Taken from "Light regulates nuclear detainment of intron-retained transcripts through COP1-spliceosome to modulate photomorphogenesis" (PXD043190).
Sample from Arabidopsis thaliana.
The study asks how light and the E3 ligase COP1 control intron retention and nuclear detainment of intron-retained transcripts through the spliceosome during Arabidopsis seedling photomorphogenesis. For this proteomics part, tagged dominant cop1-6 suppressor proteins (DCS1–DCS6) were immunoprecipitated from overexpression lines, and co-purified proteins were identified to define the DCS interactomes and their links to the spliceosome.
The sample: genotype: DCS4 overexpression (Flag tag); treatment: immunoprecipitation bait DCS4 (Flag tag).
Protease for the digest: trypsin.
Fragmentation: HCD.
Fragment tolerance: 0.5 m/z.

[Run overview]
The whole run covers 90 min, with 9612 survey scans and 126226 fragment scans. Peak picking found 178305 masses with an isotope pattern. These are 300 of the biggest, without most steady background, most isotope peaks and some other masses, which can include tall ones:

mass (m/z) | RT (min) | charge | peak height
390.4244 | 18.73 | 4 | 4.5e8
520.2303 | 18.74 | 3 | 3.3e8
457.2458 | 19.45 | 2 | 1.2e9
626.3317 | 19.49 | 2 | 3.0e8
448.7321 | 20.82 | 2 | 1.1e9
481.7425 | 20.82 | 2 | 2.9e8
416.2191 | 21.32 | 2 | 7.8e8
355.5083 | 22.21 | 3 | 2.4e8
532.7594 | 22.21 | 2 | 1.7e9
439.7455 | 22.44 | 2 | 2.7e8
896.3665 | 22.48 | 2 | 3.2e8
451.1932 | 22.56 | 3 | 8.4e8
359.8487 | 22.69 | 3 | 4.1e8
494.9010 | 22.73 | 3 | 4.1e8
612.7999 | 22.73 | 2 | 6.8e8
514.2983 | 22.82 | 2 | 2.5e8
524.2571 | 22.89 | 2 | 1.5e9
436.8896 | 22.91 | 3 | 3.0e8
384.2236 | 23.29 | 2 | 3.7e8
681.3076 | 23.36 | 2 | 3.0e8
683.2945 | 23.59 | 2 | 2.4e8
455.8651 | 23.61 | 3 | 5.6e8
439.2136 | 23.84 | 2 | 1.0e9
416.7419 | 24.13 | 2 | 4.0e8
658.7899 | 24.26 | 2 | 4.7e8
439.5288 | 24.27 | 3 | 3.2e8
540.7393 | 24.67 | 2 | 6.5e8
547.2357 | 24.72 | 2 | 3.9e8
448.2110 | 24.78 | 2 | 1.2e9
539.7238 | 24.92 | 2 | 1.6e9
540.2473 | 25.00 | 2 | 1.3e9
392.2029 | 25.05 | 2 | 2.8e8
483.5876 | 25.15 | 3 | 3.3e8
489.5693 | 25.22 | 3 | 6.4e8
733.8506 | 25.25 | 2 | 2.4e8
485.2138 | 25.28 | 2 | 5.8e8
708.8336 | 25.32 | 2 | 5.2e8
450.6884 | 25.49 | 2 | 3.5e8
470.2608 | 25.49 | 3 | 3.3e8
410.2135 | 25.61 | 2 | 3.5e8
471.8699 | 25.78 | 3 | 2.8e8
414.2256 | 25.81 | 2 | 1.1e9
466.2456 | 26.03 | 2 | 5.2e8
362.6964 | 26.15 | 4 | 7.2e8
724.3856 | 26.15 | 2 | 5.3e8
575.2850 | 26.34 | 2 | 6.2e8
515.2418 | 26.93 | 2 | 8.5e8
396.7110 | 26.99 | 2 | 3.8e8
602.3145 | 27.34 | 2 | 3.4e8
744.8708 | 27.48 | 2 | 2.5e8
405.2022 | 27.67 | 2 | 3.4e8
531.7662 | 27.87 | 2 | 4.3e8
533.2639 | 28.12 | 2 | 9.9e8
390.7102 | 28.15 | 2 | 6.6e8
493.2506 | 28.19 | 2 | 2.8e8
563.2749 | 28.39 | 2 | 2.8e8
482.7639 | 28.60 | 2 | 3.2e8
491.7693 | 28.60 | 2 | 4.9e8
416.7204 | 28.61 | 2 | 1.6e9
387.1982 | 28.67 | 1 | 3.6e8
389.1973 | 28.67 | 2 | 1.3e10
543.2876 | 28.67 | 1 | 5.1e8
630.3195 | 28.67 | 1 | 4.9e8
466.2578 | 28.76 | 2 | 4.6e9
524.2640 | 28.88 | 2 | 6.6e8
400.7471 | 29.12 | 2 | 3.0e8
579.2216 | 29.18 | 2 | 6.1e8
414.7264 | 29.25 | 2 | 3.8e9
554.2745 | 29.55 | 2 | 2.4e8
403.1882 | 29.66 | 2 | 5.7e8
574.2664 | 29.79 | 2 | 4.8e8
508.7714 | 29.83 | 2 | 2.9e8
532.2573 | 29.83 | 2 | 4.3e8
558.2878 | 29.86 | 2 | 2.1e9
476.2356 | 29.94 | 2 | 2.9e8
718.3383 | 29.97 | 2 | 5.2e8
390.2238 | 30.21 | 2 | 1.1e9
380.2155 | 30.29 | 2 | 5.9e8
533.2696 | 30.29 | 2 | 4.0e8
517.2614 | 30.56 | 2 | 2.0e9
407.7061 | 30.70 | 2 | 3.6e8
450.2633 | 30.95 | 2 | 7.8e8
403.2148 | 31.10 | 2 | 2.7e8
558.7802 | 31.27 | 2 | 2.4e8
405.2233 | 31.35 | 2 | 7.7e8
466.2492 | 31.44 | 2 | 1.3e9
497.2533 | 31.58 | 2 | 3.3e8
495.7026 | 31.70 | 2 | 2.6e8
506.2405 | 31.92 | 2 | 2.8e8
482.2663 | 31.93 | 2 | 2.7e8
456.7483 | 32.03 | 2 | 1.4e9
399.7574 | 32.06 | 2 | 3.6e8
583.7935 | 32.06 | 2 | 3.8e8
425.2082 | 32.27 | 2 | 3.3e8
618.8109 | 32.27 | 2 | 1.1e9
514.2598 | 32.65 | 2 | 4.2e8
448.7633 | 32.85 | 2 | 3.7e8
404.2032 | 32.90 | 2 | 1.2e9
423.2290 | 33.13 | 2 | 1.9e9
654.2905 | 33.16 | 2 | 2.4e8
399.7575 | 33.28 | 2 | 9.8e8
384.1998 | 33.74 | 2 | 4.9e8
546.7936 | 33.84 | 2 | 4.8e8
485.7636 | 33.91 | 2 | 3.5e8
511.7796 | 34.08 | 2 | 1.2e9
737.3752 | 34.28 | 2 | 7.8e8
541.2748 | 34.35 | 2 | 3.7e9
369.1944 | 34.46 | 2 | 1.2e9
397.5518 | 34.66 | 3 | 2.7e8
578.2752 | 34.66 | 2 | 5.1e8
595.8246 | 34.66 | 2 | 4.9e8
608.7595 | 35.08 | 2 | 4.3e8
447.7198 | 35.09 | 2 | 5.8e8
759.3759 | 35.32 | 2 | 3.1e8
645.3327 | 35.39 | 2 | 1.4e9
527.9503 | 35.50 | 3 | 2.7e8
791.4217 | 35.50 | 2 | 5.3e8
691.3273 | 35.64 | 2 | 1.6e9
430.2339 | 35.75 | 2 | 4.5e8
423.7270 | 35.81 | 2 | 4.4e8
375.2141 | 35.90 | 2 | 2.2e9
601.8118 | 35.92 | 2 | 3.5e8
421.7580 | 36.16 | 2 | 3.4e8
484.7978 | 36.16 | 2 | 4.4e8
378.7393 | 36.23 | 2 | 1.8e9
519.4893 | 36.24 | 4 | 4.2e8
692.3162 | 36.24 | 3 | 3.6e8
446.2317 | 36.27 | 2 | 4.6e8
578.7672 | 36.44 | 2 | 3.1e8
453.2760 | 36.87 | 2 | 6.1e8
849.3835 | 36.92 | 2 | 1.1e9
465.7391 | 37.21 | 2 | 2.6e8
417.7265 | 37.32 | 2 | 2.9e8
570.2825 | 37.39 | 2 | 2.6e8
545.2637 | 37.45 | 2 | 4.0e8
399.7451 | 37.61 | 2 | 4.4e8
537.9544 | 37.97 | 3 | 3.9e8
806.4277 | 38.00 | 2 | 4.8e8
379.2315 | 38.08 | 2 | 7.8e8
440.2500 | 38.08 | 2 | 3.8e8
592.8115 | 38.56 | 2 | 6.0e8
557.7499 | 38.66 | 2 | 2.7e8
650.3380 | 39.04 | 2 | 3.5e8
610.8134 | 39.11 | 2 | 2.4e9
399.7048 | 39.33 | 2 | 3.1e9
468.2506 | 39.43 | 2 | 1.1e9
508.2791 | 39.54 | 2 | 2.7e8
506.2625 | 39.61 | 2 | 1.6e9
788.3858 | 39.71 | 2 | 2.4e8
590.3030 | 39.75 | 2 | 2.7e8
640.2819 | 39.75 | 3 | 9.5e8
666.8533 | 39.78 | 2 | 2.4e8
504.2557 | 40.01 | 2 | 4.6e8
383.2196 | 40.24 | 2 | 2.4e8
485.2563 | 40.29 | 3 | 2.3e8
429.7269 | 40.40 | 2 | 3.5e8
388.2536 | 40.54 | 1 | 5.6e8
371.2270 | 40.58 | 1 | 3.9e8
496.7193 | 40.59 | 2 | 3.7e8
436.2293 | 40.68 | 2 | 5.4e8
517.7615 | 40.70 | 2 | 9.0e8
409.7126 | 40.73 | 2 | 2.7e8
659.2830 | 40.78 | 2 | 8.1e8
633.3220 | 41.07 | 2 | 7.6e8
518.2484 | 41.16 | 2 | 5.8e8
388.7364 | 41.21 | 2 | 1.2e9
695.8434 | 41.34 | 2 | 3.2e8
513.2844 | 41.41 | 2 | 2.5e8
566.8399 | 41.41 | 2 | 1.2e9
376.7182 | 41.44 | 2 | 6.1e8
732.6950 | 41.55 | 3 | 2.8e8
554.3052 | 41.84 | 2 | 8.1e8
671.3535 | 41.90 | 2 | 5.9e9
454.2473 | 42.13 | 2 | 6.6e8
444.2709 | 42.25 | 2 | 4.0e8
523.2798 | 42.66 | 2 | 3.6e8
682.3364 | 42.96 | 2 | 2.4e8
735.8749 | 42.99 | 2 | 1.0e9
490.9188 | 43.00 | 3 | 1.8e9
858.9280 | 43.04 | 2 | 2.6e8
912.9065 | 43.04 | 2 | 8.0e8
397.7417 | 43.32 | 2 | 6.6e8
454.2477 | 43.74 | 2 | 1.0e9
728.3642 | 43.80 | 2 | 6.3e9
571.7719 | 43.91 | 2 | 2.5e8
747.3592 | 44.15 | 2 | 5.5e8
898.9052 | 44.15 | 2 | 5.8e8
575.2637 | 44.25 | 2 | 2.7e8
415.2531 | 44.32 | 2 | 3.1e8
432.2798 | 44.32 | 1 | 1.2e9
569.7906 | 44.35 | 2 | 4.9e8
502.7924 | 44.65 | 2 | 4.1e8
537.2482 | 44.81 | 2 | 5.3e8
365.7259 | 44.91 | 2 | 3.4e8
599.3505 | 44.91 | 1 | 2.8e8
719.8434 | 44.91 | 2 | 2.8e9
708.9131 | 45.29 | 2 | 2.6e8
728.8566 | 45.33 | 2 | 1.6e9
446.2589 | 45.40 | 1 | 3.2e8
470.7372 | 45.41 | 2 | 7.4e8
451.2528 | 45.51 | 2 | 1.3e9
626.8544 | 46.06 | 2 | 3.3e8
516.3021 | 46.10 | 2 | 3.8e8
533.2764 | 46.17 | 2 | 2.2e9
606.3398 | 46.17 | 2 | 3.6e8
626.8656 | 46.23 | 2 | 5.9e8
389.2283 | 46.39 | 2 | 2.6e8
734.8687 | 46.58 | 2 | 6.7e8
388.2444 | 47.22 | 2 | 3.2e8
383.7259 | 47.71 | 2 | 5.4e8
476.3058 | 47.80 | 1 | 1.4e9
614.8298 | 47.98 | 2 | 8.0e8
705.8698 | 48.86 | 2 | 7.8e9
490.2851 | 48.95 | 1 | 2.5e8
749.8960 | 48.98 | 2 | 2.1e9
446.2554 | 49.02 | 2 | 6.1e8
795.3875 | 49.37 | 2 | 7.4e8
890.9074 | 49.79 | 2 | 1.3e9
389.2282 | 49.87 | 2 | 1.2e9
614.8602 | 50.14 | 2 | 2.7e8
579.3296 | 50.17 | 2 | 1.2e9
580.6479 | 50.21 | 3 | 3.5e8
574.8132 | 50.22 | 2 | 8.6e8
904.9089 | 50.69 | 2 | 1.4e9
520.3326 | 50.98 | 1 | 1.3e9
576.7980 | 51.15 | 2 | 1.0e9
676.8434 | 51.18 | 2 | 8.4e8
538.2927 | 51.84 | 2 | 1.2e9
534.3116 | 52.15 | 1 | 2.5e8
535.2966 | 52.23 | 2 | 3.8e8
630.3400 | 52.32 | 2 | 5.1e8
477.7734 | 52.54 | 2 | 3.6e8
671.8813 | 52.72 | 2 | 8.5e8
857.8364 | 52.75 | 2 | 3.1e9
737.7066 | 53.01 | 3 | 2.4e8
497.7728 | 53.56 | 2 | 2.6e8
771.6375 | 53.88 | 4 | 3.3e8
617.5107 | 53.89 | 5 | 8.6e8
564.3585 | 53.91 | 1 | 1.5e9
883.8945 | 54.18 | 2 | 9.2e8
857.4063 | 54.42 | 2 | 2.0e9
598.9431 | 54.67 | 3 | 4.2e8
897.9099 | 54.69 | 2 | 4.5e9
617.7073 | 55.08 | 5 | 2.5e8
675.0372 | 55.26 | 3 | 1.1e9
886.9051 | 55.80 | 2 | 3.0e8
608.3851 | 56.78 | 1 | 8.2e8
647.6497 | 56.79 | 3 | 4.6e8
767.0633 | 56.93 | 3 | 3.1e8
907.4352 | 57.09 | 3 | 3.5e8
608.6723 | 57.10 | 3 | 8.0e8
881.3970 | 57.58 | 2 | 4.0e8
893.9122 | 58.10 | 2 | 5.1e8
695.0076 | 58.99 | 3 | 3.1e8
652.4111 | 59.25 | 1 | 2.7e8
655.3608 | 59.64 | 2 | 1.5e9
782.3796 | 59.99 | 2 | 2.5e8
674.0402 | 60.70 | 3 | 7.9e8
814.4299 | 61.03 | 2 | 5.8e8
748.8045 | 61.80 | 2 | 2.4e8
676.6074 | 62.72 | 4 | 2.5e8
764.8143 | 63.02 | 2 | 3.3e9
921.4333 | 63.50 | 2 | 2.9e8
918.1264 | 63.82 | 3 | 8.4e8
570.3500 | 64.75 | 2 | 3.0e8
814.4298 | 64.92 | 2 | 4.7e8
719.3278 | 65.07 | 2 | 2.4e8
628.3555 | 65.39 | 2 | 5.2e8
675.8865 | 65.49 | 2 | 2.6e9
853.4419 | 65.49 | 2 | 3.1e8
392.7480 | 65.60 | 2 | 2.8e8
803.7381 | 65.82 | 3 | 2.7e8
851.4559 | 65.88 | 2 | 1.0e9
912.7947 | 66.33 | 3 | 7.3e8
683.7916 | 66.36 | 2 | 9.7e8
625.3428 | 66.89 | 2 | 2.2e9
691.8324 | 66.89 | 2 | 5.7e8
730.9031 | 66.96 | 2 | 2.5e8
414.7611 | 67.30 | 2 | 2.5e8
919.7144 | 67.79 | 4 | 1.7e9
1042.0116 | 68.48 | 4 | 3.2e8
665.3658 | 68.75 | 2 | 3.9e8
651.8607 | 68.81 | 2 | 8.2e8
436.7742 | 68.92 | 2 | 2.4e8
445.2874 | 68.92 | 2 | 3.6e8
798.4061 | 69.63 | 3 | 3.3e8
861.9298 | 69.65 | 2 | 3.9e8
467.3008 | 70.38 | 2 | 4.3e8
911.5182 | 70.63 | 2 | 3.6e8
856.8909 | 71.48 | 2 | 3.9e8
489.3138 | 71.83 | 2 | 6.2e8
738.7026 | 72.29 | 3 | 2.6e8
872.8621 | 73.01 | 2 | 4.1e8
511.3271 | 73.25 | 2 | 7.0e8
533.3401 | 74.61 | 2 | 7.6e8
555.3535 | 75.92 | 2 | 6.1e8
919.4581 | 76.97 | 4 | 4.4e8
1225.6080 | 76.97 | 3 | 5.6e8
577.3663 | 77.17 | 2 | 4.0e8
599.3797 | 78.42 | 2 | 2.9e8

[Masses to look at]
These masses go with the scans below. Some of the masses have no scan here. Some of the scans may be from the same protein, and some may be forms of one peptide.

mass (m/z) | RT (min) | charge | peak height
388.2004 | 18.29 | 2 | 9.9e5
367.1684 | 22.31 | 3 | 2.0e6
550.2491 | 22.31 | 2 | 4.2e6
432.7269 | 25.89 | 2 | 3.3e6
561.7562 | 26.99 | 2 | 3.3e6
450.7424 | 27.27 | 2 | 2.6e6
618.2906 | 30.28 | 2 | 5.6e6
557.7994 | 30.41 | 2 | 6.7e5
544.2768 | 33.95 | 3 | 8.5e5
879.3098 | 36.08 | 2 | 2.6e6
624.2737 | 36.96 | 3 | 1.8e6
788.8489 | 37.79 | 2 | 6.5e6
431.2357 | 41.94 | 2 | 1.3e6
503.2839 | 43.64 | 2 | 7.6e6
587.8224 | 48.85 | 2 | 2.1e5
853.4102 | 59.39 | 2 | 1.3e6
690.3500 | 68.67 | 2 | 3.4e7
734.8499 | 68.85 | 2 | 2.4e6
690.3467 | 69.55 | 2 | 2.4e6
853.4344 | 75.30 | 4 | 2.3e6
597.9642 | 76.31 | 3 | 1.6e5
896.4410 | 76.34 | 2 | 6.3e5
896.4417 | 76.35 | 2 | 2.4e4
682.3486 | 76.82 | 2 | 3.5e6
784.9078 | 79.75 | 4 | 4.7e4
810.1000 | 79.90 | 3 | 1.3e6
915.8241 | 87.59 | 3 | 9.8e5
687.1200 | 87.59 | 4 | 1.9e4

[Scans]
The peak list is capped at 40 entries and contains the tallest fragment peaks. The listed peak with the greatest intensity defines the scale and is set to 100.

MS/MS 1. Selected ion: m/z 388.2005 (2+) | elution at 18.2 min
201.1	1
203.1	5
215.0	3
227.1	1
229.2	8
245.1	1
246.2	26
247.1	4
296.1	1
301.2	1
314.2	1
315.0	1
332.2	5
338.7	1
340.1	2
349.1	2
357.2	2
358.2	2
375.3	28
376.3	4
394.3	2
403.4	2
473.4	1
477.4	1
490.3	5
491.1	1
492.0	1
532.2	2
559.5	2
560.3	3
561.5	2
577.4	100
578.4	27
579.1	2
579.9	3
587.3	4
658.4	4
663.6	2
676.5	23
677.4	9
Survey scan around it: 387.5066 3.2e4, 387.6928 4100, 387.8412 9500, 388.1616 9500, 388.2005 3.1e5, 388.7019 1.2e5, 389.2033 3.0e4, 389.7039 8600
Best match: VVSDEAR (confident, 99%)
Source protein: Beta-D-xylosidase 1 (BXL1, Q9FGY1)
Ion assignments: 246.2 y2, 375.3 y3, 490.3 y4, 577.4 y5, 676.5 y6, 229.2 y2-NH3, 357.2 y3-H2O, 560.3 y5-NH3, 658.4 y6-H2O, 376.3 y3 isotope, 578.4 y5 isotope, 677.4 y6 isotope

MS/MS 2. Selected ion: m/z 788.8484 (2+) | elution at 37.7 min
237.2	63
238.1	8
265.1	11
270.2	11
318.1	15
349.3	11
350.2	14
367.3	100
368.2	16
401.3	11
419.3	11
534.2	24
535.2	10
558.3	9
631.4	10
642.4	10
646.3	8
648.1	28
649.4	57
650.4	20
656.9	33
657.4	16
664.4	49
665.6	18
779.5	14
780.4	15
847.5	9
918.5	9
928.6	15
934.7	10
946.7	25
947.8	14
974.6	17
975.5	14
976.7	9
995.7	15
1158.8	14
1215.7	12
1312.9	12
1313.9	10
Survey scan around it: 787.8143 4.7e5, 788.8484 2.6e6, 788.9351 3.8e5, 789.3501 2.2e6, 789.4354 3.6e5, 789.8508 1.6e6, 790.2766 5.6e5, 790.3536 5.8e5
Best match: TYPGYTDDPTVPNH (confident, 99%)
Source protein: Glucose-6-phosphate 1-dehydrogenase 1, chloroplastic (G6PD1, Q43727)
Ion assignments: 270.2 y2, 367.3 y3, 664.4 y6, 779.5 y7, 995.7 y9, 1158.8 y10, 1215.7 y11, 1312.9 y12, 656.9 y12 2+, 265.1 b2, 419.3 b4, 349.3 y3-H2O, 350.2 y3-NH3, 648.1 y12-H2O 2+, 401.3 b4-H2O, 237.2 a2, 368.2 y3 isotope, 1313.9 y12 isotope

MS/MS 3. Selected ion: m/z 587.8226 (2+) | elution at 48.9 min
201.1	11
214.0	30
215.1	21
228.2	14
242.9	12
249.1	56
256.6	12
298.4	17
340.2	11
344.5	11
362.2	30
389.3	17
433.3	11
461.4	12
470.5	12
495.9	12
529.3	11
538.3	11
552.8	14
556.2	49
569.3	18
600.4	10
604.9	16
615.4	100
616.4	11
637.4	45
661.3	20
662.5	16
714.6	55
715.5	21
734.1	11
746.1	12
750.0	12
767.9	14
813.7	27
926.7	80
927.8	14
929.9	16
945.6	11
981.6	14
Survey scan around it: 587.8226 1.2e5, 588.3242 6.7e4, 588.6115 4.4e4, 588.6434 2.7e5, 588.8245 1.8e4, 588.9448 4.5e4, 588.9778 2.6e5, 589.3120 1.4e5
Best match: TM[+15.9949]LVVPELEK (confident, 99%)
Source protein: Cytosolic IMP-GMP specific 5-nucleotidase, putative (At1g75210, Q8RWN4)
Ion assignments: 389.3 y3, 615.4 y5, 714.6 y6, 813.7 y7, 926.7 y8, 249.1 b2, 362.2 b3, 461.4 b4, 433.3 a4, 616.4 y5 isotope, 715.5 y6 isotope, 927.8 y8 isotope

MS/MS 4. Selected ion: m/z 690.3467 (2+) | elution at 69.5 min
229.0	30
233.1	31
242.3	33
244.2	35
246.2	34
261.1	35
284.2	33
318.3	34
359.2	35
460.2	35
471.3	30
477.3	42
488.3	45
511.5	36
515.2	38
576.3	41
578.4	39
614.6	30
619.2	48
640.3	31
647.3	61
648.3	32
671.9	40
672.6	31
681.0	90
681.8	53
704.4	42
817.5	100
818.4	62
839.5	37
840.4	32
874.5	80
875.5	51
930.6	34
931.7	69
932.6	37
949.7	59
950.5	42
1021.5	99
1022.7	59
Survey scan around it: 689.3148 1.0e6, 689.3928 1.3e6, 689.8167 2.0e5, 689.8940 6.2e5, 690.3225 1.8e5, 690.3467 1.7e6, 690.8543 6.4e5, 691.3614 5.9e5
Best match: AVAEEM[+15.9949]GIGFLGIG (confident, 99%)
Source protein: Glutamate--cysteine ligase, chloroplastic (GSH1, P46309)
Ion assignments: 246.2 y3, 242.3 b3, 647.3 b6, 704.4 b7, 817.5 b8, 874.5 b9, 1021.5 b10, 648.3 b6 isotope, 818.4 b8 isotope, 875.5 b9 isotope, 1022.7 b10 isotope

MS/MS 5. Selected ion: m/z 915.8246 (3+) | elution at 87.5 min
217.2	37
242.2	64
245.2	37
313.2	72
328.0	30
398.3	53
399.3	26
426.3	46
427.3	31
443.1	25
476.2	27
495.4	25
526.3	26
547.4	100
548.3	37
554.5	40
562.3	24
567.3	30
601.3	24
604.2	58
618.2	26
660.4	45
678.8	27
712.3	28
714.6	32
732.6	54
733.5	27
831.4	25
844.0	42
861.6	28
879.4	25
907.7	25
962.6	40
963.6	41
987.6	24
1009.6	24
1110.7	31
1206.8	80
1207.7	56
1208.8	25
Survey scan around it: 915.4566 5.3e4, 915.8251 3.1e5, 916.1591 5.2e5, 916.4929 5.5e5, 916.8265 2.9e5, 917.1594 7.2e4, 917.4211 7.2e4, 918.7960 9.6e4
Best match: AGLALQPIATALFANSPFTEGKPNGFL (probable, 90%)
Source protein: Glutamate--cysteine ligase, chloroplastic (GSH1, P46309)
Ion assignments: 547.4 y5, 732.6 y7, 861.6 y8, 962.6 y9, 1206.8 y11, 604.2 y11 2+, 242.2 b3, 313.2 b4, 426.3 b5, 554.5 b6, 548.3 y5 isotope, 733.5 y7 isotope, 1207.7 y11 isotope

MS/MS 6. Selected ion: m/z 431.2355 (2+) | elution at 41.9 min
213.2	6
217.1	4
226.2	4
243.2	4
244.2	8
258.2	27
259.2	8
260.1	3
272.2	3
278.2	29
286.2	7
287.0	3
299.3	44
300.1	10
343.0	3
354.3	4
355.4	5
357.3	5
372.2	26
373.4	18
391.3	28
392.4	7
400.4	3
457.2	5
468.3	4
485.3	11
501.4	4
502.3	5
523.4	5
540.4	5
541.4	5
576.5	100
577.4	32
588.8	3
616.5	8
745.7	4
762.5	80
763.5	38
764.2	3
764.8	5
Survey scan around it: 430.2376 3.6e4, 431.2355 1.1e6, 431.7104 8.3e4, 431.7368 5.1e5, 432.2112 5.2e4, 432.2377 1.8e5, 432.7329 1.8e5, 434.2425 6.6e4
Best match: VWGQLMK (probable, 95%)
Source protein: Cytosolic IMP-GMP specific 5-nucleotidase, putative (At1g75210, Q8RWN4)
Ion assignments: 278.2 y2, 391.3 y3, 576.5 y5, 762.5 y6, 286.2 b2, 502.3 y4-NH3, 258.2 a2, 392.4 y3 isotope, 577.4 y5 isotope, 763.5 y6 isotope

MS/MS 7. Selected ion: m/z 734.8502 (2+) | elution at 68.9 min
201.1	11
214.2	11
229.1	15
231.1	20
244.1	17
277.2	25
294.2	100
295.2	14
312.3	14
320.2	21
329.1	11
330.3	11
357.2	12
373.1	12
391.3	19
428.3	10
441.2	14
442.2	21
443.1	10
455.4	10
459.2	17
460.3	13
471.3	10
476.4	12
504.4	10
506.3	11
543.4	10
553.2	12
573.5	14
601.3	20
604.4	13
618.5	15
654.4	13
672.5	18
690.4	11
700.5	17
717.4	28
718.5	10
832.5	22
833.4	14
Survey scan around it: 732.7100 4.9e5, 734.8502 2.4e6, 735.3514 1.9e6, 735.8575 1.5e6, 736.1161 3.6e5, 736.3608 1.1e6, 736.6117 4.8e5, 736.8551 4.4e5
Best match: FDGAINVDITEFQ (confident, 99%)
Source protein: Tubulin alpha-5 chain (TUBA5, B9DHQ0) (or a close relative)
Ion assignments: 294.2 y2, 320.2 b3, 391.3 b4, 504.4 b5, 618.5 b6, 717.4 b7, 832.5 b8, 277.2 y2-NH3, 506.3 y4-H2O, 601.3 b6-NH3, 700.5 b7-NH3, 476.4 a5, 718.5 b7 isotope, 833.4 b8 isotope

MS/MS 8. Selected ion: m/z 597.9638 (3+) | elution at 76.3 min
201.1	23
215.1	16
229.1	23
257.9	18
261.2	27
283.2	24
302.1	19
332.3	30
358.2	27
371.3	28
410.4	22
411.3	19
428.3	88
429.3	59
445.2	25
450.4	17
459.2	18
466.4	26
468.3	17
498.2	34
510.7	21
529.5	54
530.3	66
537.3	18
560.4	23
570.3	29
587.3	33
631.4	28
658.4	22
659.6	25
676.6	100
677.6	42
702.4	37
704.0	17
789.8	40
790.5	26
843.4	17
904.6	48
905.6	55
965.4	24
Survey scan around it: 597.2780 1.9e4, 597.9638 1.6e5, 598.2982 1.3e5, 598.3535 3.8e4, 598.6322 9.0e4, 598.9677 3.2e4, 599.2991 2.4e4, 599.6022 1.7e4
Best match: SDELDAAWDLFTPALK (confident, 99%)
Source protein: Glucose-6-phosphate 1-dehydrogenase 1, chloroplastic (G6PD1, Q43727)
Ion assignments: 428.3 y4, 215.1 y4 2+, 529.5 y5, 676.6 y6, 789.8 y7, 904.6 y8, 332.3 b3, 560.4 b5, 631.4 b6, 702.4 b7, 410.4 y4-H2O, 658.4 y6-H2O, 677.6 y6 isotope

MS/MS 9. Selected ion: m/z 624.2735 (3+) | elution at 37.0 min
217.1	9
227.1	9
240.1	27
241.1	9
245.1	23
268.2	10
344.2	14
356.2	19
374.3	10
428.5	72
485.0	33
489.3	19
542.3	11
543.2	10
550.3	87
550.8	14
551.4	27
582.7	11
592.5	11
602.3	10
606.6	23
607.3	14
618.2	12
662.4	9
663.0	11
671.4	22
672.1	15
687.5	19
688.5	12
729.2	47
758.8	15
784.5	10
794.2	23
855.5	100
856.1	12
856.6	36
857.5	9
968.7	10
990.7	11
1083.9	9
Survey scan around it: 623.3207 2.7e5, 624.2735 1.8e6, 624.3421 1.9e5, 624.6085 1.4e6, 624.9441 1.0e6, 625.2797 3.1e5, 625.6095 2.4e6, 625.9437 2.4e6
Best match: EGVEDEEDLPAHPYDR (confident, 99%)
Source protein: Villin-4 (VLN4, O65570)
Ion assignments: 550.3 y4, 687.5 y5, 855.5 y7, 428.5 y7 2+, 968.7 y8, 485.0 y8 2+, 542.3 y9 2+, 671.4 y11 2+, 729.2 y12 2+, 784.5 y13-H2O 2+

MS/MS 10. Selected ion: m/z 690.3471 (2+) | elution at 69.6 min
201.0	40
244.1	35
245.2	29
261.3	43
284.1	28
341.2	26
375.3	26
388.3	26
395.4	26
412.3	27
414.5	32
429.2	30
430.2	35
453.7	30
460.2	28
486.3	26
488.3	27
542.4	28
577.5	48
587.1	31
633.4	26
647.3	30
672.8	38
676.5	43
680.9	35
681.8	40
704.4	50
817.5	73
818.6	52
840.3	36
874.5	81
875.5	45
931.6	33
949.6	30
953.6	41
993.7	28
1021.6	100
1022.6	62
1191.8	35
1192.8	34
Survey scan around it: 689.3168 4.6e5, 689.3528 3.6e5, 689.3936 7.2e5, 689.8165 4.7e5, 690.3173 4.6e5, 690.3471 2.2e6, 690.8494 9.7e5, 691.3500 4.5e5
Same precursor as scan 4 and at about the same time. Shared peaks include that scan's b6, b7, b8, b9 and b10.
Best match: AVAEEM[+15.9949]GIGFLGIG (likely, 70%)
Source protein: Glutamate--cysteine ligase, chloroplastic (GSH1, P46309), if the peptide is right
Ion assignments: 676.5 y7, 647.3 b6, 704.4 b7, 817.5 b8, 874.5 b9, 1021.6 b10, 1191.8 b12, 341.2 y4-H2O, 488.3 y5-H2O, 875.5 b9 isotope, 1022.6 b10 isotope

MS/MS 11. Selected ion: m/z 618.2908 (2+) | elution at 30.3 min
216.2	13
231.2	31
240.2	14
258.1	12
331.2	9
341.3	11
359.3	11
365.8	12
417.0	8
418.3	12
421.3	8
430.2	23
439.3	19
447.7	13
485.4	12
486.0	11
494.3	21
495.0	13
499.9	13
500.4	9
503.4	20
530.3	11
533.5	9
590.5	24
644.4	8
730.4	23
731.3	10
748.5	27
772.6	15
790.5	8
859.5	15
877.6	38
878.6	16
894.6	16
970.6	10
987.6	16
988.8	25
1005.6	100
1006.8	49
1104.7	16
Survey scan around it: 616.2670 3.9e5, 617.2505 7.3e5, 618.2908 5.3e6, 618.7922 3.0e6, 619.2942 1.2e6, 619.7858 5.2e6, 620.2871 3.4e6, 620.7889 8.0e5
Best match: SKDSGDGTEQVL (confident, 99%)
Source protein: Valyl-tRNA synthetase (AT9943_LOCUS19329, A0A7G2F850)
Ion assignments: 231.2 y2, 359.3 y3, 216.2 b2, 331.2 b3, 418.3 b4, 590.5 b6, 748.5 b8, 877.6 b9, 1005.6 b10, 1104.7 b11, 341.3 y3-H2O, 730.4 b8-H2O, 859.5 b9-H2O, 987.6 b10-H2O, 731.3 b8-H2O isotope, 878.6 b9 isotope, 1006.8 b10 isotope

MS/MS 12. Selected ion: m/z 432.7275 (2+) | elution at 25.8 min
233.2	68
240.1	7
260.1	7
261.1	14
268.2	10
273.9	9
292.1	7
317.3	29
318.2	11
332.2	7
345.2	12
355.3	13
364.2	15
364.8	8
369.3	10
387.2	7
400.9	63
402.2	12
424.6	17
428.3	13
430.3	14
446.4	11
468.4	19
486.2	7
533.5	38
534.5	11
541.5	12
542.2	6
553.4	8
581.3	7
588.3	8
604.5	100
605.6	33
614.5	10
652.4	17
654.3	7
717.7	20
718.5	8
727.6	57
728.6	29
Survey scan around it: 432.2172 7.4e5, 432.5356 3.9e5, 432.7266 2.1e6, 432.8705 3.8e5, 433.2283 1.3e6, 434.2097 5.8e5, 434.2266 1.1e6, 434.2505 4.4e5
Best match: M[+15.9949]LASEGIK (confident, 99%)
Source protein: Valyl-tRNA synthetase (AT9943_LOCUS19329, A0A7G2F850)
Ion assignments: 260.1 y2, 317.3 y3, 446.4 y4, 533.5 y5, 604.5 y6, 717.7 y7, 261.1 b2, 332.2 b3, 428.3 y4-H2O, 233.2 a2, 534.5 y5 isotope, 605.6 y6 isotope

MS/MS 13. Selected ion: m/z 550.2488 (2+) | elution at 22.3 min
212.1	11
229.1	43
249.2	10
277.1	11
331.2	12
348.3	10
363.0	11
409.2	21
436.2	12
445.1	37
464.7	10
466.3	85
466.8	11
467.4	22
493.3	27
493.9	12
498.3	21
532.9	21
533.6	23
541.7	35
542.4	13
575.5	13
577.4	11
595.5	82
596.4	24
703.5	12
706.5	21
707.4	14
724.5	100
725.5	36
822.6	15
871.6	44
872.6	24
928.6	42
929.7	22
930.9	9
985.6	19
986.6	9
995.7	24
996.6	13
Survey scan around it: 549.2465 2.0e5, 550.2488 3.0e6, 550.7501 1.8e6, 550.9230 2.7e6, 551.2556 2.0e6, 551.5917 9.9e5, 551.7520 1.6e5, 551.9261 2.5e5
Best match: NGGFEEGPHR (confident, 99%)
Source protein: F17A17.37 protein (ATHA2-1, Q9SFB1)
Ion assignments: 409.2 y3, 466.3 y4, 595.5 y5, 724.5 y6, 363.0 y6 2+, 871.6 y7, 928.6 y8, 985.6 y9, 493.3 y9 2+, 229.1 b3, 577.4 y5-H2O, 706.5 y6-H2O, 212.1 b3-NH3, 348.3 a4, 541.7 precursor-H2O 2+, 596.4 y5 isotope, 725.5 y6 isotope, 872.6 y7 isotope, 929.7 y8 isotope, 986.6 y9 isotope

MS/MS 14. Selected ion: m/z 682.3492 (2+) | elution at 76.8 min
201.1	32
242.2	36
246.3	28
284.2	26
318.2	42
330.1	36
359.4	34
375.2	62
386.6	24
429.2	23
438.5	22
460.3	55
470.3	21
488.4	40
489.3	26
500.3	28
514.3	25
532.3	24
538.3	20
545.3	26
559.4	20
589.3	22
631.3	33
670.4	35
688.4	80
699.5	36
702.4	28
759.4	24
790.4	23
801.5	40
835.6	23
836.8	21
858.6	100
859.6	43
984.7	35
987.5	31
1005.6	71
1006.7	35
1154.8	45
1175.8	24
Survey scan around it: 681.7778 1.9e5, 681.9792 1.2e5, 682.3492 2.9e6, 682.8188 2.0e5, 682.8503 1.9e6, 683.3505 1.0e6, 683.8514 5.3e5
Relative to scan 4, the neutral mass is about 16.00 Da lighter. Shared peaks include scan 4's b3 and y3. Moved by the same mass: scan 4's b6 to 631.3, b7 to 688.4, b8 to 801.5, b9 to 858.6, b10 to 1005.6.
Best match: AVAEEMGIGFLGIG (confident, 99%)
Source protein: Glutamate--cysteine ligase, chloroplastic (GSH1, P46309)
Ion assignments: 246.3 y3, 359.4 y4, 242.2 b3, 500.3 b5, 631.3 b6, 688.4 b7, 801.5 b8, 858.6 b9, 1005.6 b10, 1175.8 b12, 488.4 y5-H2O, 545.3 y6-H2O, 670.4 b7-H2O, 987.5 b10-H2O, 859.6 b9 isotope, 1006.7 b10 isotope

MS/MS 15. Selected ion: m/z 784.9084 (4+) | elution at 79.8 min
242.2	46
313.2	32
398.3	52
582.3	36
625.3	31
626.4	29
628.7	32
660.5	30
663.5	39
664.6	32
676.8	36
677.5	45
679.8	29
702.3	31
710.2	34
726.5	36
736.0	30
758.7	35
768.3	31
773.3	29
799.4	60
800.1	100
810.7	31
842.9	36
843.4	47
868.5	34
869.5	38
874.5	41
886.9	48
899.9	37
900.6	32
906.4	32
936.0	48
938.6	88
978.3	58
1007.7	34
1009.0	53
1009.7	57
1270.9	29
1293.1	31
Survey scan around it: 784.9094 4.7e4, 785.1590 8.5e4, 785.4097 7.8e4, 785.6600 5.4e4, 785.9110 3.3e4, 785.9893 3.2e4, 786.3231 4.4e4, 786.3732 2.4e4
Compared with scan 5, this peptide measures about 391.15 Da heavier. The peaks in common include that scan's b3 and b4. Moved by the same mass: that scan's y5 to 938.6 (y8 here).
Best match: AGLALQPIATALFANSPFTEGKPN[+0.9840]GFLSM[+15.9949]R (likely, 80%)
Source protein: Glutamate--cysteine ligase, chloroplastic (GSH1, P46309), if the peptide is right
Ion assignments: 726.5 y6, 938.6 y8, 843.4 y15 2+, 899.9 y16 2+, 1009.0 y18 2+, 768.3 y21 3+, 242.2 b3, 313.2 b4, 1007.7 b11 or b20 2+

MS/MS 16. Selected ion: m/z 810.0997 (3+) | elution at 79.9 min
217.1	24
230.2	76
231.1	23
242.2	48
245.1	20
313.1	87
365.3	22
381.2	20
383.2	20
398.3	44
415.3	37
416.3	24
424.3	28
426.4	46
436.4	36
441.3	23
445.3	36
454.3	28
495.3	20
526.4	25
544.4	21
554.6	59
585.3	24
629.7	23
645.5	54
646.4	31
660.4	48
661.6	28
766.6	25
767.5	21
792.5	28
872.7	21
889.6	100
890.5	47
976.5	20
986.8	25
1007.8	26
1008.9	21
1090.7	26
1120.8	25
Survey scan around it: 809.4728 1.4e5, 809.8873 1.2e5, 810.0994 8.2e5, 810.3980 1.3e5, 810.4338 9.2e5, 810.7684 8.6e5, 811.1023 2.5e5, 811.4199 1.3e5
Relative to scan 5, the neutral mass is about 317.17 Da lighter. Recurring here: that scan's b3 and b5. Moved by the same mass: that scan's y5 to 230.2 (y2 here), y7 to 415.3 (y4 here), y8 to 544.4 (y5 here), y9 to 645.5 (y6 here), y11 to 889.6 (y8 here).
Best match: AGLALQPIATALFANSPFTEGKPN (confident, 99%)
Source protein: Glutamate--cysteine ligase, chloroplastic (GSH1, P46309)
Ion assignments: 230.2 y2, 415.3 y4, 544.4 y5, 645.5 y6, 792.5 y7, 889.6 y8, 445.3 y8 2+, 976.5 y9, 1090.7 y10, 242.2 b3, 426.4 b5, 1007.8 b11, 1120.8 b12, 526.4 y5-H2O, 890.5 y8 isotope, 1008.9 b11 isotope

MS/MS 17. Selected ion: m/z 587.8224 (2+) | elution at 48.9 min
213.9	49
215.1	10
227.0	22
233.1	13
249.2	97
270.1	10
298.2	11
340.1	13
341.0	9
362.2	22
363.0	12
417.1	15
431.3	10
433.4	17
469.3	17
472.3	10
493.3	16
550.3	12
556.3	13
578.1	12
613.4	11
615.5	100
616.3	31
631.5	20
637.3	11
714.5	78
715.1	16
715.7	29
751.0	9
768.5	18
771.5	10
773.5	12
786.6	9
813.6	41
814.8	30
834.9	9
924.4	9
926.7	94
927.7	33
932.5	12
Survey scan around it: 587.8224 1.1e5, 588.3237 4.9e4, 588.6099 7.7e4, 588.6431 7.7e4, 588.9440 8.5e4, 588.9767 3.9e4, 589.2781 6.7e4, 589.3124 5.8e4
Same precursor as scan 3 and at about the same time. Recurring here: scan 3's b2, b3, y5, y6, y7 and y8.
Best match: TM[+15.9949]LVVPELEK (confident, 99%)
Source protein: Cytosolic IMP-GMP specific 5-nucleotidase, putative (At1g75210, Q8RWN4)
Ion assignments: 615.5 y5, 714.5 y6, 813.6 y7, 926.7 y8, 249.2 b2, 362.2 b3, 786.6 b7, 768.5 b7-H2O, 433.4 a4, 616.3 y5 isotope, 927.7 y8 isotope

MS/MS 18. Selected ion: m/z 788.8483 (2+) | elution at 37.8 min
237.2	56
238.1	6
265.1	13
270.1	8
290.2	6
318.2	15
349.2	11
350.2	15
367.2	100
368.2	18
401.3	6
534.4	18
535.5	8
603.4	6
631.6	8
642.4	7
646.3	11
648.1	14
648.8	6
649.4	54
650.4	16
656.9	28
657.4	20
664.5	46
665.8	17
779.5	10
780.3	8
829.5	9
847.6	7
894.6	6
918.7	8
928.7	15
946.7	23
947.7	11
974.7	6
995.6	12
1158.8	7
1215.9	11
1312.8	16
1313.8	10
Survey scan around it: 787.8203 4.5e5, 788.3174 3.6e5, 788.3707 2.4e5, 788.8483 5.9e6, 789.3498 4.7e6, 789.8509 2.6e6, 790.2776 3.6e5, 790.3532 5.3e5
The same precursor as scan 2 and at about the same time. Shared peaks include scan 2's y3, y6, y7, y9, y10, y11, y12 and y12 2+.
Best match: TYPGYTDDPTVPNH (confident, 99%)
Source protein: Glucose-6-phosphate 1-dehydrogenase 1, chloroplastic (G6PD1, Q43727)
Ion assignments: 270.1 y2, 367.2 y3, 664.5 y6, 779.5 y7, 894.6 y8, 995.6 y9, 1158.8 y10, 1215.9 y11, 1312.8 y12, 656.9 y12 2+, 265.1 b2, 349.2 y3-H2O, 350.2 y3-NH3, 646.3 y6-H2O, 648.1 y12-H2O 2+, 401.3 b4-H2O, 237.2 a2, 368.2 y3 isotope, 1313.8 y12 isotope

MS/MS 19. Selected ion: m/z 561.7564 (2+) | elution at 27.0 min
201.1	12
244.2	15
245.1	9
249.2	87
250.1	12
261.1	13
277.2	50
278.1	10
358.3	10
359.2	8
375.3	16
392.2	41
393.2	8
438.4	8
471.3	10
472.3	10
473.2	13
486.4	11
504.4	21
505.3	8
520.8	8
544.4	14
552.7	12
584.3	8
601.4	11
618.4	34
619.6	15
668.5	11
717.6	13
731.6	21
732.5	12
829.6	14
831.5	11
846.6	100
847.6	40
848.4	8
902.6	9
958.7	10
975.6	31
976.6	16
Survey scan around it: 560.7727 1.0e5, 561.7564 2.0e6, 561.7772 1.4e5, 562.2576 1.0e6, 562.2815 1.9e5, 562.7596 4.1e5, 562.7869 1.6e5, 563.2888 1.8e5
Best match: FEDINENNK (confident, 99%)
Source protein: Cytosolic IMP-GMP specific 5-nucleotidase, putative (At1g75210, Q8RWN4)
Ion assignments: 261.1 y2, 375.3 y3, 504.4 y4, 618.4 y5, 731.6 y6, 846.6 y7, 975.6 y8, 277.2 b2, 392.2 b3, 358.3 y3-NH3, 486.4 y4-H2O, 829.6 y7-NH3, 249.2 a2, 601.4 b5-H2O or y5-NH3, 958.7 b8-H2O or y8-NH3, 393.2 b3 isotope, 732.5 y6 isotope, 847.6 y7 isotope

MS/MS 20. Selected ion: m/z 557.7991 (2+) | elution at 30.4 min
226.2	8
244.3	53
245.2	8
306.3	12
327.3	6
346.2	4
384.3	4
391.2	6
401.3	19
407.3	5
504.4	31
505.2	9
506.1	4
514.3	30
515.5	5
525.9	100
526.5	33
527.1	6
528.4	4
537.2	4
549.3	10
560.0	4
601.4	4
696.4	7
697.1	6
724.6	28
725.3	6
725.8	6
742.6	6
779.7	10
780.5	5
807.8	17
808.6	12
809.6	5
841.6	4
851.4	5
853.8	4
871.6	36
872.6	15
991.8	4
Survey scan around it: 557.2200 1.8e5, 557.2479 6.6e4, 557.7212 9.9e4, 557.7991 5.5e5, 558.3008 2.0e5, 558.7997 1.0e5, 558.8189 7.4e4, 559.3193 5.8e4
Best match: REDIPIM[+15.9949]PK (confident, 99%)
Source protein: Glutamate--cysteine ligase, chloroplastic (GSH1, P46309)
Ion assignments: 244.3 y2, 391.2 y3, 504.4 y4, 601.4 y5, 401.3 b3, 514.3 b4, 306.3 b5 2+, 724.6 b6, 871.6 b7, 226.2 y2-H2O, 384.3 b3-NH3, 505.2 y4 isotope, 515.5 b4 isotope, 872.6 b7 isotope

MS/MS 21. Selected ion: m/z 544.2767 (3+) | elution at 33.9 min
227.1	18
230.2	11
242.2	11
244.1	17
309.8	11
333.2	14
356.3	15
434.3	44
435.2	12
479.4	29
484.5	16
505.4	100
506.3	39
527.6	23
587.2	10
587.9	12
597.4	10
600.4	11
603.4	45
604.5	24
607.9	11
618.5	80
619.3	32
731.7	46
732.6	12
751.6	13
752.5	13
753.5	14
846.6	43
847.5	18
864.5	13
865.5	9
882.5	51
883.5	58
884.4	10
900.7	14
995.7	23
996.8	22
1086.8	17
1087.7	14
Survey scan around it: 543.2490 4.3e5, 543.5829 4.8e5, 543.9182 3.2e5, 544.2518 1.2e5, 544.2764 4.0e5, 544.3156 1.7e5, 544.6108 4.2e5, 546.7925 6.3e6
Best match: EGETKPEEIIATGEK (confident, 99%)
Source protein: Plasma membrane-associated cation-binding protein 2 (PCAP2, Q9LU05)
Ion assignments: 333.2 y3, 434.3 y4, 505.4 y5, 618.5 y6, 309.8 y6 2+, 731.7 y7, 1086.8 y10, 607.9 y11 2+, 751.6 y14 2+, 900.7 b8, 600.4 y6-H2O, 753.5 b7-H2O, 882.5 b8-H2O, 995.7 b9-H2O, 435.2 y4 isotope, 506.3 y5 isotope, 619.3 y6 isotope, 732.6 y7 isotope, 1087.7 y10 isotope

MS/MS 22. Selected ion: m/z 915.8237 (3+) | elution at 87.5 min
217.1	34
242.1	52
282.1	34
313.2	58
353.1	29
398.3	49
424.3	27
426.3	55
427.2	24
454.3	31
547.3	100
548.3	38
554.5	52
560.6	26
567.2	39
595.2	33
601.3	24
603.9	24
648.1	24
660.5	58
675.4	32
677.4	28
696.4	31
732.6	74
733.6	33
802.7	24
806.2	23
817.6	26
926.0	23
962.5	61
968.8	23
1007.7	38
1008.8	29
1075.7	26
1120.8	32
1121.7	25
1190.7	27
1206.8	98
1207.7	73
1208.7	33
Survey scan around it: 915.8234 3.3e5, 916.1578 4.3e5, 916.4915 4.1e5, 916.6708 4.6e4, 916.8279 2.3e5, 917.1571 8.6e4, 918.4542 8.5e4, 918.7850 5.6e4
Same precursor as scan 5 and at about the same time. Shared peaks include that scan's b4, b5, b6, y5, y7, y9, y11 and y11 2+.
Best match: AGLALQPIATALFANSPFTEGKPNGFL (probable, 90%)
Source protein: Glutamate--cysteine ligase, chloroplastic (GSH1, P46309)
Ion assignments: 547.3 y5, 675.4 y6, 732.6 y7, 962.5 y9, 1206.8 y11, 603.9 y11 2+, 242.1 b3, 313.2 b4, 426.3 b5, 554.5 b6, 1120.8 b12, 817.6 b9-H2O, 1007.7 b20 2+ or b11, 548.3 y5 isotope, 733.6 y7 isotope, 1121.7 b12 isotope, 1207.7 y11 isotope

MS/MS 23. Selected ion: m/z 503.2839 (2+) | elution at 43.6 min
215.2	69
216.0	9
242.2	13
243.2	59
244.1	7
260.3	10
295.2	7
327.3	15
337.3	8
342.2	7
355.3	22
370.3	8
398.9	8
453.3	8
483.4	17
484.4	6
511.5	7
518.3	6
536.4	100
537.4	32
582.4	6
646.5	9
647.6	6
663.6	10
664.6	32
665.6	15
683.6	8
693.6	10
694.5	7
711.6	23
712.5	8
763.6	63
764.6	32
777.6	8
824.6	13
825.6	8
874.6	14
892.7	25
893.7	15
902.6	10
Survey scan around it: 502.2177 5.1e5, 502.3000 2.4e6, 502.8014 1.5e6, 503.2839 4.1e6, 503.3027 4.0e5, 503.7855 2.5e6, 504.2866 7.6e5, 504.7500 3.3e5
Best match: LEVKPGSLY (confident, 99%)
Source protein: F17A17.37 protein (ATHA2-1, Q9SFB1)
Ion assignments: 295.2 y2, 536.4 y5, 664.6 y6, 763.6 y7, 892.7 y8, 243.2 b2, 342.2 b3, 711.6 b7, 824.6 b8, 518.3 y5-H2O, 646.5 y6-H2O, 874.6 y8-H2O, 453.3 b4-NH3, 693.6 b7-H2O, 215.2 a2, 537.4 y5 isotope, 665.6 y6 isotope, 712.5 b7 isotope, 764.6 y7 isotope, 825.6 b8 isotope, 893.7 y8 isotope

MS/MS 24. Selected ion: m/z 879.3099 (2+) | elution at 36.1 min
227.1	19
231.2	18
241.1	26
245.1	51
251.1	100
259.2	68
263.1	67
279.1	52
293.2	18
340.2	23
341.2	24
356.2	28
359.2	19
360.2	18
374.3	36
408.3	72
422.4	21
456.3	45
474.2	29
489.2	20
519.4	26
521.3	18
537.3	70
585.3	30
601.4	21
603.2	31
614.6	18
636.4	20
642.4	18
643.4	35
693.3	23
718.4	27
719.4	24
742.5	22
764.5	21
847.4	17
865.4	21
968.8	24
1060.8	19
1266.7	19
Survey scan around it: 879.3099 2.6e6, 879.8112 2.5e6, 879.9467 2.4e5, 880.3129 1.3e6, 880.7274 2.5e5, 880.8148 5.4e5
Best match: DYEEVGAEGGDDEEDE (confident, 99%)
Source protein: Tubulin alpha-5 chain (TUBA5, B9DHQ0)
Ion assignments: 263.1 y2, 521.3 y4, 865.4 y8, 279.1 b2, 408.3 b3, 537.3 b4, 693.3 b6, 764.5 b7, 374.3 y3-H2O, 847.4 y8-H2O, 519.4 b4-H2O, 251.1 a2, 636.4 b5 or y5

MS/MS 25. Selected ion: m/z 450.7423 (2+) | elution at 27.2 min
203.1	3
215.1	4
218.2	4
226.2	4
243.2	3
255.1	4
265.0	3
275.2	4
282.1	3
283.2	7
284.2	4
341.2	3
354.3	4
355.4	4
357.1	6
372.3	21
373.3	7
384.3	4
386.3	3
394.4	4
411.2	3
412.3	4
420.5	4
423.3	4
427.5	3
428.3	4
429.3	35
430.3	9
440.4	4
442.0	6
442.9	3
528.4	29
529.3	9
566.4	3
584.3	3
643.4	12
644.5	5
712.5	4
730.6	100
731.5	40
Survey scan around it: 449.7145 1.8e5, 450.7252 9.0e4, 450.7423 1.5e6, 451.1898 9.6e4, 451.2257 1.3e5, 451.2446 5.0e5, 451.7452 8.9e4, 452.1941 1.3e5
Best match: GISDVGPGAK (confident, 99%)
Source protein: Beta-D-xylosidase 1 (BXL1, Q9FGY1)
Ion assignments: 218.2 y2, 372.3 y4, 429.3 y5, 528.4 y6, 643.4 y7, 730.6 y8, 373.3 b4, 354.3 y4-H2O, 412.3 y5-NH3, 712.5 y8-H2O, 430.3 y5 isotope, 644.5 y7 isotope, 731.5 y8 isotope

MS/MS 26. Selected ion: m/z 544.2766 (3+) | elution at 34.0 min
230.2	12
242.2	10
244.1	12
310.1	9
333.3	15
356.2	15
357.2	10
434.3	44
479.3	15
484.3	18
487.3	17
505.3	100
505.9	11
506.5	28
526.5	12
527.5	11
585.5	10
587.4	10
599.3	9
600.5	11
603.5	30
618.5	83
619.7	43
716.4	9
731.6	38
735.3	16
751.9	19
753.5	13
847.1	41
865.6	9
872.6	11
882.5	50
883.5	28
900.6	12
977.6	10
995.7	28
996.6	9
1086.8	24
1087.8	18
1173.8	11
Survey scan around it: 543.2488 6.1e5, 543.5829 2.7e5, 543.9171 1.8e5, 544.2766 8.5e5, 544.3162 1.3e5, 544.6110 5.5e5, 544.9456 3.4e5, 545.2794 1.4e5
Same precursor as scan 21 and at about the same time. Recurring here: scan 21's y3, y4, y5, y6, y6 2+, y7, y10 and y14 2+.
Best match: EGETKPEEIIATGEK (confident, 99%)
Source protein: Plasma membrane-associated cation-binding protein 2 (PCAP2, Q9LU05)
Ion assignments: 333.3 y3, 434.3 y4, 505.3 y5, 618.5 y6, 310.1 y6 2+, 731.6 y7, 1086.8 y10, 751.9 y14 2+, 900.6 b8, 600.5 y6-H2O, 753.5 b7-H2O, 882.5 b8-H2O, 995.7 b9-H2O, 619.7 y6 isotope, 883.5 b8-H2O isotope, 996.6 b9-H2O isotope, 1087.8 y10 isotope

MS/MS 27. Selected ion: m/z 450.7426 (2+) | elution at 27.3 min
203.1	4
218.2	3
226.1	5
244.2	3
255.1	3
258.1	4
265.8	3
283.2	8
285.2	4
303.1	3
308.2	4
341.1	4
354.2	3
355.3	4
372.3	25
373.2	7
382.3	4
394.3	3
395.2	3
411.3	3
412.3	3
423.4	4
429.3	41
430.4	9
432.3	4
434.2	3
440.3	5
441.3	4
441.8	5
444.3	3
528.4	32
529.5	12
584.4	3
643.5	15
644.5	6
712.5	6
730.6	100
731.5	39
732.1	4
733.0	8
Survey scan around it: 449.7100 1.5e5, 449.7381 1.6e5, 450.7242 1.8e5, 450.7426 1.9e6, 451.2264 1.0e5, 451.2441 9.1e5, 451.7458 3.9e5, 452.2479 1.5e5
Same precursor as scan 25 and at about the same time. Shared peaks include that scan's y2, y4, y5, y6, y7 and y8.
Best match: GISDVGPGAK (confident, 99%)
Source protein: Beta-D-xylosidase 1 (BXL1, Q9FGY1)
Ion assignments: 218.2 y2, 372.3 y4, 429.3 y5, 528.4 y6, 643.5 y7, 730.6 y8, 411.3 y5-H2O, 412.3 y5-NH3, 712.5 y8-H2O, 444.3 a5, 441.8 precursor-H2O 2+, 430.4 y5 isotope, 529.5 y6 isotope, 644.5 y7 isotope, 731.5 y8 isotope

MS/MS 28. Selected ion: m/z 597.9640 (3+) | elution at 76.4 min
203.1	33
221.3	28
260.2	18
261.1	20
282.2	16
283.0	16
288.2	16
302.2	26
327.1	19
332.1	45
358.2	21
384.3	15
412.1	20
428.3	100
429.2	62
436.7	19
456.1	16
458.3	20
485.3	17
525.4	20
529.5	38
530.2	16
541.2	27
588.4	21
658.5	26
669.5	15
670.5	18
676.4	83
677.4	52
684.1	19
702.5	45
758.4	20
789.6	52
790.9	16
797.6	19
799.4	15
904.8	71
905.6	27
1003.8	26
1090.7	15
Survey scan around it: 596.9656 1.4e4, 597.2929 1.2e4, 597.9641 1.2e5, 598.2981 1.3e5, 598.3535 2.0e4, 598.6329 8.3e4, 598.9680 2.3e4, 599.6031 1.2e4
Same precursor as scan 8 and at about the same time. Recurring here: scan 8's b3, b7, y4, y5, y6, y7 and y8.
Best match: SDELDAAWDLFTPALK (confident, 99%)
Source protein: Glucose-6-phosphate 1-dehydrogenase 1, chloroplastic (G6PD1, Q43727)
Ion assignments: 260.2 y2, 428.3 y4, 529.5 y5, 676.4 y6, 789.6 y7, 904.8 y8, 1090.7 y9, 203.1 b2, 332.1 b3, 702.5 b7, 658.5 y6-H2O, 905.6 y8 isotope

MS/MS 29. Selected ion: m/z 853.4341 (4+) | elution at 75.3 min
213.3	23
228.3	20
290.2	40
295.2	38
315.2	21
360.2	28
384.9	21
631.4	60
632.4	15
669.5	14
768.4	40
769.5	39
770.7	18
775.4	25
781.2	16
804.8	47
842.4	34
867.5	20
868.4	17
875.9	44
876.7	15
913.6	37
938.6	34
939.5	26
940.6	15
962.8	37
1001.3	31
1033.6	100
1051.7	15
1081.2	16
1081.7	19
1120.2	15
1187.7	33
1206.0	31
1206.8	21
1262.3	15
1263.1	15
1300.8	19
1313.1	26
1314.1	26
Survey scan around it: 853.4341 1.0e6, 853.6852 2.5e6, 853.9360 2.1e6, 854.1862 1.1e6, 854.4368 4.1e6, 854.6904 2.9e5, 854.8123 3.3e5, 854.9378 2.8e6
Best match: VAGSPDFLTIATTRPETLFGDVALAVHPEDDR (probable, 90%)
Source protein: Valyl-tRNA synthetase (AT9943_LOCUS19329, A0A7G2F850)
Ion assignments: 290.2 y2, 631.4 y5, 768.4 y6, 384.9 y6 2+, 867.5 y7, 938.6 y8, 1051.7 y9, 1206.0 y22 2+, 1262.3 y23 2+, 875.9 y24 3+, 913.6 y25 3+, 1081.2 y30 3+, 228.3 b3, 315.2 b4, 1313.1 y24 2+ or b26-H2O 2+, 632.4 y5 isotope, 939.5 y8 isotope

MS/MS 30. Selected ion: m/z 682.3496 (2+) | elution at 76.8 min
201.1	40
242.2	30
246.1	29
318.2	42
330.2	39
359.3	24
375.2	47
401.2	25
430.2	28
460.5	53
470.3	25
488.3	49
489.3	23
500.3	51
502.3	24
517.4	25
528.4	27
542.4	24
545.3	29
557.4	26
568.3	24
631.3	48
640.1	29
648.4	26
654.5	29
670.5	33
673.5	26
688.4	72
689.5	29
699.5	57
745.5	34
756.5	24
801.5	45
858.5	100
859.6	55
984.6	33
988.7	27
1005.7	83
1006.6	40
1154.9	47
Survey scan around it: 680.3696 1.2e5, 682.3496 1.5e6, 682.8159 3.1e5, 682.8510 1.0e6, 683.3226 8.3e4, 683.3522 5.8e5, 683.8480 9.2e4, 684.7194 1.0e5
Same precursor as scan 14 and at about the same time. Recurring here: scan 14's b5, b6, b7, b8, b9, b10, y3 and y4.
Best match: AVAEEMGIGFLGIG (confident, 99%)
Source protein: Glutamate--cysteine ligase, chloroplastic (GSH1, P46309)
Ion assignments: 246.1 y3, 359.3 y4, 242.2 b3, 500.3 b5, 631.3 b6, 688.4 b7, 801.5 b8, 858.5 b9, 1005.7 b10, 488.3 y5-H2O, 545.3 y6-H2O, 673.5 precursor-H2O 2+, 689.5 b7 isotope, 859.6 b9 isotope, 1006.6 b10 isotope

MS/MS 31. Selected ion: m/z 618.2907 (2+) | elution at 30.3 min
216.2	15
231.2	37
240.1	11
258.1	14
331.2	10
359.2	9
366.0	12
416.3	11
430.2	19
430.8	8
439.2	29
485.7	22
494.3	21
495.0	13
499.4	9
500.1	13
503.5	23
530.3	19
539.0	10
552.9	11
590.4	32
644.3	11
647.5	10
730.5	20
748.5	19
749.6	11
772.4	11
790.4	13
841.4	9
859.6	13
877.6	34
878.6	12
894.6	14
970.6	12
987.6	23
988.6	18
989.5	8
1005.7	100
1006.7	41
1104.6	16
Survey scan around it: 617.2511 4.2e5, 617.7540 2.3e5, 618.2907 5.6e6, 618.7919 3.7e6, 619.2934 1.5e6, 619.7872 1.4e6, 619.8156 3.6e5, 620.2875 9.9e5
Same precursor as scan 11 and at about the same time. Recurring here: that scan's b3, b6, b8, b9, b10, b11, y2 and y3.
Best match: SKDSGDGTEQVL (confident, 99%)
Source protein: Valyl-tRNA synthetase (AT9943_LOCUS19329, A0A7G2F850)
Ion assignments: 231.2 y2, 359.2 y3, 216.2 b2, 331.2 b3, 590.4 b6, 647.5 b7, 748.5 b8, 877.6 b9, 1005.7 b10, 503.5 b10 2+, 1104.6 b11, 730.5 b8-H2O, 859.6 b9-H2O, 987.6 b10-H2O, 749.6 b8 isotope, 878.6 b9 isotope, 1006.7 b10 isotope

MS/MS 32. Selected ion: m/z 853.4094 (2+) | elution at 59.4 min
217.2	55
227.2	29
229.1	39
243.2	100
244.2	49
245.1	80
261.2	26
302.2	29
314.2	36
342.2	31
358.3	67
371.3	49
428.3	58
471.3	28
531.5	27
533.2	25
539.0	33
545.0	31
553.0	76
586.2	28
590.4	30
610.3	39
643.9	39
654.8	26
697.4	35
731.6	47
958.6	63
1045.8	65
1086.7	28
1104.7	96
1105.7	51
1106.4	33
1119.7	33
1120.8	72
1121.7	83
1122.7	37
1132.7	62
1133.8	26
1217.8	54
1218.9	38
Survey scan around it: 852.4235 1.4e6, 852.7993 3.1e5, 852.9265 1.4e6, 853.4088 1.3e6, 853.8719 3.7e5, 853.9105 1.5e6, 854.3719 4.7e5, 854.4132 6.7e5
Best match: SKDSGDGTEQVLLDEL (probable, 85%)
Source protein: Valyl-tRNA synthetase (AT9943_LOCUS19329, A0A7G2F850)
Ion assignments: 261.2 y2, 958.6 y8, 590.4 b6, 1104.7 b11, 553.0 b11 2+, 1217.8 b12, 1086.7 b11-H2O, 1105.7 b11 isotope, 1218.9 b12 isotope

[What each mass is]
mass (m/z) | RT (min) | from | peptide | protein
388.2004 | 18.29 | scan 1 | VVSDEAR | BXL1
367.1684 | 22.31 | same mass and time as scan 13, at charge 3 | NGGFEEGPHR | ATHA2-1
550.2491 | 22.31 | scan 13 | NGGFEEGPHR | ATHA2-1
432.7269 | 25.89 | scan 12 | M[+15.9949]LASEGIK | Valyl-tRNA synthetase (A0A7G2F850)
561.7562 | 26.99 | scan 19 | FEDINENNK | Cytosolic IMP-GMP specific 5-nucleotidase, putative (Q8RWN4)
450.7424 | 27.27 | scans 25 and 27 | GISDVGPGAK | BXL1
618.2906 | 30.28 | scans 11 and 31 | SKDSGDGTEQVL | Valyl-tRNA synthetase (A0A7G2F850)
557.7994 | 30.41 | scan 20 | REDIPIM[+15.9949]PK | GSH1
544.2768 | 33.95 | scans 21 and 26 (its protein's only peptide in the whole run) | EGETKPEEIIATGEK | PCAP2 (rests on one peptide)
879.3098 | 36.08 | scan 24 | DYEEVGAEGGDDEEDE | TUBA5
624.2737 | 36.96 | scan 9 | EGVEDEEDLPAHPYDR | VLN4
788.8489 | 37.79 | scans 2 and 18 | TYPGYTDDPTVPNH | G6PD1
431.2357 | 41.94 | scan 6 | VWGQLMK | Cytosolic IMP-GMP specific 5-nucleotidase, putative (Q8RWN4)
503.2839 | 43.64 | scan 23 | LEVKPGSLY | ATHA2-1
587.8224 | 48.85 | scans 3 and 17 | TM[+15.9949]LVVPELEK | Cytosolic IMP-GMP specific 5-nucleotidase, putative (Q8RWN4)
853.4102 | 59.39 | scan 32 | SKDSGDGTEQVLLDEL | Valyl-tRNA synthetase (A0A7G2F850)
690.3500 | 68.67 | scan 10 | AVAEEM[+15.9949]GIGFLGIG (uncertain) | GSH1, if the peptide is right
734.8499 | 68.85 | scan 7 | FDGAINVDITEFQ | TUBA5 (or a close relative)
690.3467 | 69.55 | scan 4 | AVAEEM[+15.9949]GIGFLGIG | GSH1
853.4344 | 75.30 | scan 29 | VAGSPDFLTIATTRPETLFGDVALAVHPEDDR | Valyl-tRNA synthetase (A0A7G2F850)
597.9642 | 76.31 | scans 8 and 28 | SDELDAAWDLFTPALK | G6PD1
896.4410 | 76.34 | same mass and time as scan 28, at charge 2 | SDELDAAWDLFTPALK | G6PD1
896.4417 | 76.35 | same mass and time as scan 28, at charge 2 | SDELDAAWDLFTPALK | G6PD1
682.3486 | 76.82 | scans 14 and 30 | AVAEEMGIGFLGIG | GSH1
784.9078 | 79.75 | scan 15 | AGLALQPIATALFANSPFTEGKPN[+0.9840]GFLSM[+15.9949]R (uncertain) | GSH1, if the peptide is right
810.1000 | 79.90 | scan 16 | AGLALQPIATALFANSPFTEGKPN | GSH1
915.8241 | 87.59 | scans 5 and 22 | AGLALQPIATALFANSPFTEGKPNGFL | GSH1
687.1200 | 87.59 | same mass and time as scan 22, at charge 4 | AGLALQPIATALFANSPFTEGKPNGFL | GSH1

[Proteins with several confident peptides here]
- Scans 1, 25 and 27: 2 peptides of Beta-D-xylosidase 1 (BXL1, Q9FGY1). These scans cover residues 100-109 and 141-147 of its 774 residues.
- Scans 2, 8, 18 and 28: 2 peptides of Glucose-6-phosphate 1-dehydrogenase 1, chloroplastic (G6PD1, Q43727). These scans cover residues 380-393 and 522-537 of its 576 residues.
- Scans 3, 6, 17 and 19: 3 peptides of Cytosolic IMP-GMP specific 5-nucleotidase, putative (At1g75210, Q8RWN4). These scans cover residues 495-504, 542-550 and 585-591 of its 642 residues.
- Scans 4, 5, 14, 16, 20, 22 and 30: 4 peptides of Glutamate--cysteine ligase, chloroplastic (GSH1, P46309). These scans cover residues 198-211, 218-226 and 271-297 of its 522 residues. Scans 10 and 15 may belong here too.
- Scans 7 and 24: 2 peptides of Tubulin alpha-5 chain (TUBA5, B9DHQ0). These scans cover residues 244-256 and 431-446 of its 450 residues. 1 of the peptides could also come from a close relative.
- Scans 11, 12, 29, 31 and 32: 4 peptides of Valyl-tRNA synthetase (AT9943_LOCUS19329, A0A7G2F850). These scans cover residues 673-688, 947-954 and 1057-1088 of its 2462 residues.
- Scans 13 and 23: 2 peptides of F17A17.37 protein (ATHA2-1, Q9SFB1). These scans cover residues 98-106 and 198-207 of its 365 residues.